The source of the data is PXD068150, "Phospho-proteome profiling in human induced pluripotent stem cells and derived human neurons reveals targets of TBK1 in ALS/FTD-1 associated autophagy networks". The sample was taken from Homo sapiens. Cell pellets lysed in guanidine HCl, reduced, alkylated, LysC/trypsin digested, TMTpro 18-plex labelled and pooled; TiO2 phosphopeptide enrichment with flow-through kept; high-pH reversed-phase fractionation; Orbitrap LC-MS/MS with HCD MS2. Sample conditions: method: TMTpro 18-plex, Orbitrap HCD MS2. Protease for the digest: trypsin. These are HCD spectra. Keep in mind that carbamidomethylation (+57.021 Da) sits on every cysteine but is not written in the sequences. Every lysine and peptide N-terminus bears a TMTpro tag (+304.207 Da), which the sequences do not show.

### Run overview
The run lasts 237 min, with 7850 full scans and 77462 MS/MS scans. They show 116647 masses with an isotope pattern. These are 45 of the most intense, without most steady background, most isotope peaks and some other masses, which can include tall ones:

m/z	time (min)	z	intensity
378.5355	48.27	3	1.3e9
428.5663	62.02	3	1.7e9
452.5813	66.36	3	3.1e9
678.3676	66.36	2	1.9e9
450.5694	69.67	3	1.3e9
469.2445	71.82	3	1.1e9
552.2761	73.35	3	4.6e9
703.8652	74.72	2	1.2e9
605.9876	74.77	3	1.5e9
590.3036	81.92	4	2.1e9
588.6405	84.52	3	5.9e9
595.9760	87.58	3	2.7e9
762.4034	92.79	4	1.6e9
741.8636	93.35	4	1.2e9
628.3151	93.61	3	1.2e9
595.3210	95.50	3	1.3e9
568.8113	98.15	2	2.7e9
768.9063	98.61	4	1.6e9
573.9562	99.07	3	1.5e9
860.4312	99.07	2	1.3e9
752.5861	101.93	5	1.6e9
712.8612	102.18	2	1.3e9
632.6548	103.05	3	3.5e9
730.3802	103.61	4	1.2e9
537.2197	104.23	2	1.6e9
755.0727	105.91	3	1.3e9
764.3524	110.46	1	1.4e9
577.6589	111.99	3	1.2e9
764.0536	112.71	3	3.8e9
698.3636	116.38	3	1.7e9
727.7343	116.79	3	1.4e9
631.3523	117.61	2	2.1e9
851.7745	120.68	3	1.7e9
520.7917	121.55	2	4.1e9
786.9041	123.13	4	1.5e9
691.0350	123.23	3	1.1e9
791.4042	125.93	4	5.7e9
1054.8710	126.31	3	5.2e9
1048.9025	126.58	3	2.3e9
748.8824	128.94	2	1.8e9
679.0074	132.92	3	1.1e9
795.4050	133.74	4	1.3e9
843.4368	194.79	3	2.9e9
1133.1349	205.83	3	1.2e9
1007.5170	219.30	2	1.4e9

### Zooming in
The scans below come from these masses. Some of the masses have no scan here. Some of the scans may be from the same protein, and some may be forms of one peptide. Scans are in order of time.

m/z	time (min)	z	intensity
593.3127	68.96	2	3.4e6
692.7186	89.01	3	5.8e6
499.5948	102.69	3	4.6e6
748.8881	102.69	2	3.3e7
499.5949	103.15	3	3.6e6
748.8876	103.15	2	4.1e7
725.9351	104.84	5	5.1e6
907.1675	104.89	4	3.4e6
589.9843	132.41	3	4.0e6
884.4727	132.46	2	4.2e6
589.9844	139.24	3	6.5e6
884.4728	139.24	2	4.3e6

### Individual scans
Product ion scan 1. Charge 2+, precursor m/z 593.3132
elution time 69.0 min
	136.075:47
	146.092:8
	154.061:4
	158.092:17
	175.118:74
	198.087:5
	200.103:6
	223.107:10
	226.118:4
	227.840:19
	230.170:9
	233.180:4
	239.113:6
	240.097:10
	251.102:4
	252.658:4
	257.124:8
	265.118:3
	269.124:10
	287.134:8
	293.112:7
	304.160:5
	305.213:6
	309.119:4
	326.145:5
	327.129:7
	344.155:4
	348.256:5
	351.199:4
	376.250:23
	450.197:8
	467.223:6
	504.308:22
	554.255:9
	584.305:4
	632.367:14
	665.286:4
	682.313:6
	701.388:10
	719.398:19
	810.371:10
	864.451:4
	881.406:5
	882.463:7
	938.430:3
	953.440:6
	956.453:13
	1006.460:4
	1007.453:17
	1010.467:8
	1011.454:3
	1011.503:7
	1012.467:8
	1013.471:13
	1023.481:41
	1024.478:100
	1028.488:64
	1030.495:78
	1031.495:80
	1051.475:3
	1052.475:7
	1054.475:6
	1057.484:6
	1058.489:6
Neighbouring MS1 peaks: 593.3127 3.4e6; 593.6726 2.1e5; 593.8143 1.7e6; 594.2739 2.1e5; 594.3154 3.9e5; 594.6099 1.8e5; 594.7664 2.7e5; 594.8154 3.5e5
Best match: AQQSYER
Probability: 0.99
Also possible: none close
From: Formin-binding protein 1-like (FNBP1L, Q5T0N5)
Ions assigned: immonium Y = 136.075, y1-NH3 = 158.092, y1 = 175.118, y2-NH3 = 287.134, y2 = 304.160, cleaved tag = 305.213, int(QQS-H2O) = 326.145, int(QQS) = 344.155, a1 = 348.256, b1 = 376.250, y3-NH3 = 450.197, y3 = 467.223, b2 = 504.308, y4 = 554.255, parent-H2O++ = 584.305, b3 = 632.367, y5-NH3 = 665.286, y5 = 682.313, b4-H2O = 701.388, b4 = 719.398, y6 = 810.371, b5-H2O = 864.451, b5 = 882.463, b6 = 1011.503

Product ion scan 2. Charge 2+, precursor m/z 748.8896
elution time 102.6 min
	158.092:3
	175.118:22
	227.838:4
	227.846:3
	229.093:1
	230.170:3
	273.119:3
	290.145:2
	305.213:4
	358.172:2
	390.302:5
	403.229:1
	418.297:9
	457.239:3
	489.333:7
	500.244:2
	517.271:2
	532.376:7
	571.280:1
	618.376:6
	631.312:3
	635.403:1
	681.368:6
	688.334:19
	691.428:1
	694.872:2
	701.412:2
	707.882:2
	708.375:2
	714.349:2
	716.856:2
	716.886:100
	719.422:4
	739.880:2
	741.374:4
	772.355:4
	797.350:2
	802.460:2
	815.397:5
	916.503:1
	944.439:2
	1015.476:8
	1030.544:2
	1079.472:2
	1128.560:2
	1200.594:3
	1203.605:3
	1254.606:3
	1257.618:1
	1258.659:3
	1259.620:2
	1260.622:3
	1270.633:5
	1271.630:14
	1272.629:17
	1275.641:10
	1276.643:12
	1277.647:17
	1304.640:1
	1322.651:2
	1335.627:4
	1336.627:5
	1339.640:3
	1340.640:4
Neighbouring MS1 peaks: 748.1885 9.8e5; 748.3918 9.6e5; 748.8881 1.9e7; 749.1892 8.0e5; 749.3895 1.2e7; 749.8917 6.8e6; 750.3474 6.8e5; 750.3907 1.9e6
Best match: LAETM[+15.9949]NNIDR
Probability: 0.99
Also possible: none close
From: Formin-binding protein 1-like (FNBP1L, Q5T0N5)
Ions assigned: y1-NH3 = 158.092, y1 = 175.118, y2-NH3 = 273.119, y2 = 290.145, cleaved tag = 305.213, a1 = 390.302, y3 = 403.229, b1 = 418.297, b2 = 489.333, y4-NH3 = 500.244, y4 = 517.271, b3 = 618.376, y5 = 631.312, a4 = 691.428, b4-H2O = 701.412, y6-CH4SO = 714.349, parent-CH4SO++ = 716.886, b4 = 719.422, parent-H2O++ = 739.880, b5-CH4SO = 802.460, y7-CH4SO = 815.397, b6-CH4SO = 916.503, y8-CH4SO = 944.439, y9-CH4SO = 1015.476, b7-CH4SO = 1030.544, y9 = 1079.472, b9-CH4SO = 1258.659, b9-H2O = 1304.640, b9 = 1322.651

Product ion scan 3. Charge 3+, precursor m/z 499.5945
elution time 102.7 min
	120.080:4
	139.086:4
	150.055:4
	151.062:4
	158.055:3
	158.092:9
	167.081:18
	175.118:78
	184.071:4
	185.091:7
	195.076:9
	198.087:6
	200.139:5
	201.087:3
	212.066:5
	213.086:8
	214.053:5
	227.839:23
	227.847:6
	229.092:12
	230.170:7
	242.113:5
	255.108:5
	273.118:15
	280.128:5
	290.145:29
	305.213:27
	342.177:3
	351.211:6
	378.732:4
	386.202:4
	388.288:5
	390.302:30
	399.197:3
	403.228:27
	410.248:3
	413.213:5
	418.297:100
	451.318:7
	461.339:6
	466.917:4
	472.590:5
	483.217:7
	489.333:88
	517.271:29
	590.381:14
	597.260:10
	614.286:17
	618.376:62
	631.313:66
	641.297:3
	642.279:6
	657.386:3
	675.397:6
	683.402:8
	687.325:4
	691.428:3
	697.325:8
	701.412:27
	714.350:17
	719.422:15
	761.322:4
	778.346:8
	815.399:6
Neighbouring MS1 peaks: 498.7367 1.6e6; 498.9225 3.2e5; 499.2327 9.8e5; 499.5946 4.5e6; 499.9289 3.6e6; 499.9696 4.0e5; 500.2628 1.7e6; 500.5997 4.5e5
Same neutral mass as scan 2, at another charge and at about the same time. The peaks in common include that scan's b2, b3, b4, y1, y2, y3, y4 and y5.
Best match: LAETM[+15.9949]NNIDR
Probability: 0.99
Also possible: none close
From: Formin-binding protein 1-like (FNBP1L, Q5T0N5)
Ions assigned: y1-NH3 = 158.092, y1 = 175.118, int(AE) = 201.087, int(NN) = 229.092, y2-NH3 = 273.118, y2 = 290.145, cleaved tag = 305.213, int(NNI) = 342.177, y3-NH3 = 386.202, a1 = 390.302, y3 = 403.228, b1 = 418.297, a2 = 461.339, b2 = 489.333, y4 = 517.271, a3 = 590.381, y5-NH3 = 614.286, b3 = 618.376, y5 = 631.313, a4 = 691.428, b4-H2O = 701.412, y6-CH4SO = 714.350, b4 = 719.422, y6-NH3 = 761.322, y6 = 778.346, y7-CH4SO = 815.399

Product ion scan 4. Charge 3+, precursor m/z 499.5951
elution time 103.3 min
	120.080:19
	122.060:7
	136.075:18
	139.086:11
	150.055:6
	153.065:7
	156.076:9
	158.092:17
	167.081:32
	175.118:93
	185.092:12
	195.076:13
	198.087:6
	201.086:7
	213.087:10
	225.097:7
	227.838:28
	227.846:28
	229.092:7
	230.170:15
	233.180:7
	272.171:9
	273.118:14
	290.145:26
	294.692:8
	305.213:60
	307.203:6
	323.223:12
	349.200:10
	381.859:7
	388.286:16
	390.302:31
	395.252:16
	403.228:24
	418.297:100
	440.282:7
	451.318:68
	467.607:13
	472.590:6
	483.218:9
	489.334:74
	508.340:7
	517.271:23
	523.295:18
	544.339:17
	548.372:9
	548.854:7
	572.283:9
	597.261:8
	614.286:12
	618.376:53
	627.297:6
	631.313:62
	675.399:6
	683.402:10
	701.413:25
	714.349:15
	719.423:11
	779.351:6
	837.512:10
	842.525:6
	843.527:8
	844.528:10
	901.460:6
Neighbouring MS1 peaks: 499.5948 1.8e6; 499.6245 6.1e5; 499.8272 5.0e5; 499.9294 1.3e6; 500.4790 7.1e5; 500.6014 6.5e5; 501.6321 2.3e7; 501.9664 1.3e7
Same neutral mass as scan 2, at another charge. Shared peaks include scan 2's b2, b3, b4, y1, y2, y3, y4 and y5.
Best match: LAETM[+15.9949]NNIDR
Probability: 0.99
Also possible: none close
From: Formin-binding protein 1-like (FNBP1L, Q5T0N5)
Ions assigned: y1-NH3 = 158.092, y1 = 175.118, int(AE) = 201.086, int(NN) = 229.092, y2-NH3 = 273.118, y2 = 290.145, cleaved tag = 305.213, a1 = 390.302, y3 = 403.228, b1 = 418.297, b2 = 489.334, y4 = 517.271, y5-NH3 = 614.286, b3 = 618.376, y5 = 631.313, b4-H2O = 701.413, y6-CH4SO = 714.349, b4 = 719.423

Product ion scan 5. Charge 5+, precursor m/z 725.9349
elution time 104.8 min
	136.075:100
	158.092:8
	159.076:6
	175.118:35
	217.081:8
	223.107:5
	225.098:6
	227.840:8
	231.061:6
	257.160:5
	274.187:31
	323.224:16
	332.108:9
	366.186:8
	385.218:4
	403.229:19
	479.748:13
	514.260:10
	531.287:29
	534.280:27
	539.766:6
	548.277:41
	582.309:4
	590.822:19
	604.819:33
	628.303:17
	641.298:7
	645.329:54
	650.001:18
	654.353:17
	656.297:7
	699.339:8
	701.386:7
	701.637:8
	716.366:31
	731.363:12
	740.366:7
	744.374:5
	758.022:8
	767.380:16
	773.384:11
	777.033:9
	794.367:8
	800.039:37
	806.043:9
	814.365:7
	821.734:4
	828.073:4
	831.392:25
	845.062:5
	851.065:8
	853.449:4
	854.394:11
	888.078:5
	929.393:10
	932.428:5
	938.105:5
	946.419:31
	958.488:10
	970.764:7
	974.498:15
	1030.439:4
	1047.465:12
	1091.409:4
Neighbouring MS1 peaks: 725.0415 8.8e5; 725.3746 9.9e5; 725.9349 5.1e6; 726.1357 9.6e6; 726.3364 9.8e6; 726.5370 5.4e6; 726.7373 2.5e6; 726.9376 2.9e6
Best match: HSSDINHLVTQGRES[+79.9663]PEGSYTDDANQEVR
Probability: 0.85
Also possible: HSSDINHLVT[+79.9663]QGRESPEGSYTDDANQEVR [0.10]
From: Formin-binding protein 1-like (FNBP1L, Q5T0N5)
Ions assigned, taking the likeliest candidate: immonium Y = 136.075, y1-NH3 = 158.092, y1 = 175.118, int(TD) = 217.081, int(DD) = 231.061, y2-NH3 = 257.160, y2 = 274.187, int(TDD) = 332.108, b4++ = 366.186, y3-H2O = 385.218, y3 = 403.229, b6++ = 479.748, y4-NH3 = 514.260, y4 = 531.287, b7-NH3++ = 539.766, b7++ = 548.277, b8++ = 604.819, y5-NH3 = 628.303, y5 = 645.329, b9++ = 654.353, y6-NH3 = 699.339, y6 = 716.366, b4 = 731.363, b17+++ = 758.022, b18+++ = 777.033, b19+++ = 806.043, y7-NH3 = 814.365, y7 = 831.392, y8-NH3 = 929.393, b22+++ = 932.428, y8 = 946.419, b6 = 958.488, b23+++ = 970.764, b15-H3PO4++ = 974.498, y9-NH3 = 1030.439, y9 = 1047.465

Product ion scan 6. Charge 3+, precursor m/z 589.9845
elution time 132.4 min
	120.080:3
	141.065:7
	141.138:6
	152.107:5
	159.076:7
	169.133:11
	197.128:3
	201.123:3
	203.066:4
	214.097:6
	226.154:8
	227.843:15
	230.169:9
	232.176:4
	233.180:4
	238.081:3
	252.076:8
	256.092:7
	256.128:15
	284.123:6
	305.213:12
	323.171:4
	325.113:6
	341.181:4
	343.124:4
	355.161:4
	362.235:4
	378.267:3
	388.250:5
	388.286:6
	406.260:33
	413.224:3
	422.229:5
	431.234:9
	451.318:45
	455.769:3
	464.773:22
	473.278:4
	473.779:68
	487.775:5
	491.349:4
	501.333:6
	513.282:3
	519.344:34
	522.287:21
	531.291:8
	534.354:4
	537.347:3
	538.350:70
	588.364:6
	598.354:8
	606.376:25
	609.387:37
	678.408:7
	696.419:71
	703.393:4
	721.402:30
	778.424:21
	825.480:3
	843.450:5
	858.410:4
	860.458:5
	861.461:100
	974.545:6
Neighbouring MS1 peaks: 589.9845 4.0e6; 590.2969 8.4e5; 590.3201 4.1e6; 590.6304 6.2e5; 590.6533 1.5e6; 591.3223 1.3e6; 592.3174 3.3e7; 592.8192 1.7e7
Best match: TISDGT[+79.9663]ISASK
Probability: 0.99
Also possible: none close
From: Formin-binding protein 1-like (FNBP1L, Q5T0N5)
Ions assigned: int(SA-H2O) = 141.065, int(SA) = 159.076, int(IS) = 201.123, int(SD) = 203.066, cleaved tag = 305.213, a1 = 378.267, b1 = 406.260, y1 = 451.318, a2 = 491.349, b2-H2O = 501.333, b2 = 519.344, y2 = 538.350, b3-H2O = 588.364, b3 = 606.376, y3 = 609.387, y4-H2O = 678.408, y4 = 696.419, b4-H2O = 703.393, b4 = 721.402, b5 = 778.424, b6-H3PO4 = 861.461, b7-H3PO4 = 974.545

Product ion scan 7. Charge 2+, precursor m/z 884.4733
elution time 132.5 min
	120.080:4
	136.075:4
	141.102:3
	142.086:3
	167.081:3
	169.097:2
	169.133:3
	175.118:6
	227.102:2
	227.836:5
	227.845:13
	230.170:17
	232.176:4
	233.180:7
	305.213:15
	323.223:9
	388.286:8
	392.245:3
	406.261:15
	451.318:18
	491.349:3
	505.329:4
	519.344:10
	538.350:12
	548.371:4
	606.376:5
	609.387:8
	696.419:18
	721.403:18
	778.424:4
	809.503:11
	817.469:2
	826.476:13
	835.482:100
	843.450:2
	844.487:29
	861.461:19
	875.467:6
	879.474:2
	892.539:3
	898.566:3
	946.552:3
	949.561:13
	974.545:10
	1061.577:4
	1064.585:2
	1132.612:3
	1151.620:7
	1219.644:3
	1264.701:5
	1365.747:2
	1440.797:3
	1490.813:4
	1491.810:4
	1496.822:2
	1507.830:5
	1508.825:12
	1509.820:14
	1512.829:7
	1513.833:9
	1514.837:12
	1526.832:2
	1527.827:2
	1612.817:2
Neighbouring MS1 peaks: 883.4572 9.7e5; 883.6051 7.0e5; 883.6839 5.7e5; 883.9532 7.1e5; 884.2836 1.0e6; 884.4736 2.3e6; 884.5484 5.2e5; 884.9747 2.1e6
The same neutral mass as scan 6, in a different charge state and at about the same time. Recurring here: scan 6's b2, b3, b4, b5, y1, y2, y3 and y4.
Best match: TISDGT[+79.9663]ISASK
Probability: 0.99
Also possible: none close
From: Formin-binding protein 1-like (FNBP1L, Q5T0N5)
Ions assigned: cleaved tag = 305.213, b1 = 406.261, y1 = 451.318, a2 = 491.349, b2 = 519.344, y2 = 538.350, b3 = 606.376, y3 = 609.387, y4 = 696.419, b4 = 721.403, b5 = 778.424, y5 = 809.503, parent-H3PO4++ = 835.482, b6-H3PO4 = 861.461, parent-H2O++ = 875.467, y6-H3PO4 = 892.539, y7-H3PO4 = 949.561, b7-H3PO4 = 974.545, b8-H3PO4 = 1061.577, y8-H3PO4 = 1064.585, b9-H3PO4 = 1132.612, y9-H3PO4 = 1151.620, b10-H3PO4 = 1219.644, y10-H3PO4 = 1264.701

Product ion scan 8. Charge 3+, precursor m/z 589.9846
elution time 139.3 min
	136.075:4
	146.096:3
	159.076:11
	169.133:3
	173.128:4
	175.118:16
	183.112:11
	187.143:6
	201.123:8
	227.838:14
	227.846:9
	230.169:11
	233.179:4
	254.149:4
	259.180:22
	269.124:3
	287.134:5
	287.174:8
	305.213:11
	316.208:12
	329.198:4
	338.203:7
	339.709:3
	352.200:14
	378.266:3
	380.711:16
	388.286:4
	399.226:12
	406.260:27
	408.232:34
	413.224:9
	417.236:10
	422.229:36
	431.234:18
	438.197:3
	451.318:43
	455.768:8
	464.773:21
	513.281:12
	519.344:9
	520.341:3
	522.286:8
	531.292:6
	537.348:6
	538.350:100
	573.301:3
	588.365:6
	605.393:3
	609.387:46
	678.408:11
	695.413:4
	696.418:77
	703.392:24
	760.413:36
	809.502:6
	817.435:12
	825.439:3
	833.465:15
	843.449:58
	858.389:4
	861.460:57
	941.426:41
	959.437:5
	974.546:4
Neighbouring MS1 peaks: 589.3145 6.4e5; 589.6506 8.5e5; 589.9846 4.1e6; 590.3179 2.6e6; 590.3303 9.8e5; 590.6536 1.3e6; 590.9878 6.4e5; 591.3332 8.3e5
Same neutral mass as scan 7, in a different charge state, but 7 min later. A modification may sit on another residue here, which would move the fragments between the two sites. The peaks in common include scan 7's b1, b2, y1, y2, y3, y4 and y5.
Best match: TIS[+79.9663]DGTISASK
Probability: 0.99
Also possible: none close
From: Formin-binding protein 1-like (FNBP1L, Q5T0N5)
Ions assigned: int(GT) = 159.076, int(IS-CO) = 173.128, int(IS-H2O) = 183.112, int(IS) = 201.123, cleaved tag = 305.213, y4-H2O++ = 339.709, a1 = 378.266, b1 = 406.260, y1 = 451.318, b2 = 519.344, y2-H2O = 520.341, y2 = 538.350, b3-H3PO4 = 588.365, y3 = 609.387, y4-H2O = 678.408, y4 = 696.418, b4-H3PO4 = 703.392, b5-H3PO4 = 760.413, y5 = 809.502, b5 = 858.389, b6-H3PO4 = 861.460, b6-H2O = 941.426, b6 = 959.437, b7-H3PO4 = 974.546

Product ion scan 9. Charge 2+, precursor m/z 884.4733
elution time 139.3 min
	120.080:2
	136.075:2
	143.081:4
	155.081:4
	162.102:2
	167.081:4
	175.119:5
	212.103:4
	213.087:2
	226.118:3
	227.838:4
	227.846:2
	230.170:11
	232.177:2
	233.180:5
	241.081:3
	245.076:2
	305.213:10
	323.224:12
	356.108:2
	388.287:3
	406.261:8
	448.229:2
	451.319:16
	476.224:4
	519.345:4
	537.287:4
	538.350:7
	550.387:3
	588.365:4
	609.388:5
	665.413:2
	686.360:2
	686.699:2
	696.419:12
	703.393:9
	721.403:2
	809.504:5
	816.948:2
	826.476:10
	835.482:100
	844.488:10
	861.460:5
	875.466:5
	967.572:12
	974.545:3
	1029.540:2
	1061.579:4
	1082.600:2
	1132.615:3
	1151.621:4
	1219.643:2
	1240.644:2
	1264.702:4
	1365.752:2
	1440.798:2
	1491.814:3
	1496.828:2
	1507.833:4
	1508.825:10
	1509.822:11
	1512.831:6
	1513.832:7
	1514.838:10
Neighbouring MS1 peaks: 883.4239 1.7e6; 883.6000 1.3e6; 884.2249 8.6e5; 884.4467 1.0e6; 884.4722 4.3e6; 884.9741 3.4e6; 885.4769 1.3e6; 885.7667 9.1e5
Same precursor as scan 7, but 7 min later. A modification may sit on another residue here, which would move the fragments between the two sites. Shared peaks include that scan's b1, b2, y1, y2, y3, y4 and y5.
Best match: TIS[+79.9663]DGTISASK
Probability: 0.99
Also possible: none close
From: Formin-binding protein 1-like (FNBP1L, Q5T0N5)
Ions assigned: cleaved tag = 305.213, b1 = 406.261, y1 = 451.319, b2 = 519.345, y2 = 538.350, b3-H3PO4 = 588.365, y3 = 609.388, y4 = 696.419, b4-H3PO4 = 703.393, y5 = 809.504, parent-H3PO4++ = 835.482, b6-H3PO4 = 861.460, parent-H2O++ = 875.466, y7 = 967.572, b7-H3PO4 = 974.545, b8-H3PO4 = 1061.579, y8 = 1082.600, b9-H3PO4 = 1132.615, y9-H3PO4 = 1151.621, b10-H3PO4 = 1219.643, y10-H3PO4 = 1264.702

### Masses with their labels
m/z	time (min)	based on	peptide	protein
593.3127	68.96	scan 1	AQQSYER	FNBP1L
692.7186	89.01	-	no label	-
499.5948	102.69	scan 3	LAETM[+15.9949]NNIDR	FNBP1L
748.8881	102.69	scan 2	LAETM[+15.9949]NNIDR	FNBP1L
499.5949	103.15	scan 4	LAETM[+15.9949]NNIDR	FNBP1L
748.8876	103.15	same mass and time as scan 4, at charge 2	LAETM[+15.9949]NNIDR	FNBP1L
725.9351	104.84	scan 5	HSSDINHLVTQGRES[+79.9663]PEGSYTDDANQEVR (site uncertain)	FNBP1L
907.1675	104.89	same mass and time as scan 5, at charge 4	HSSDINHLVTQGRES[+79.9663]PEGSYTDDANQEVR (site uncertain)	FNBP1L
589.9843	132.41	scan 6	TISDGT[+79.9663]ISASK	FNBP1L
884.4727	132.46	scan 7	TISDGT[+79.9663]ISASK	FNBP1L
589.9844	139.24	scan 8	TIS[+79.9663]DGTISASK	FNBP1L
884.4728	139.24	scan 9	TIS[+79.9663]DGTISASK	FNBP1L

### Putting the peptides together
- Scans 1, 2, 3, 4, 5, 6, 7, 8 and 9: 4 peptides of Formin-binding protein 1-like (FNBP1L, Q5T0N5). These scans cover residues 150-156, 293-303, 451-460 and 487-515 of its 605 residues.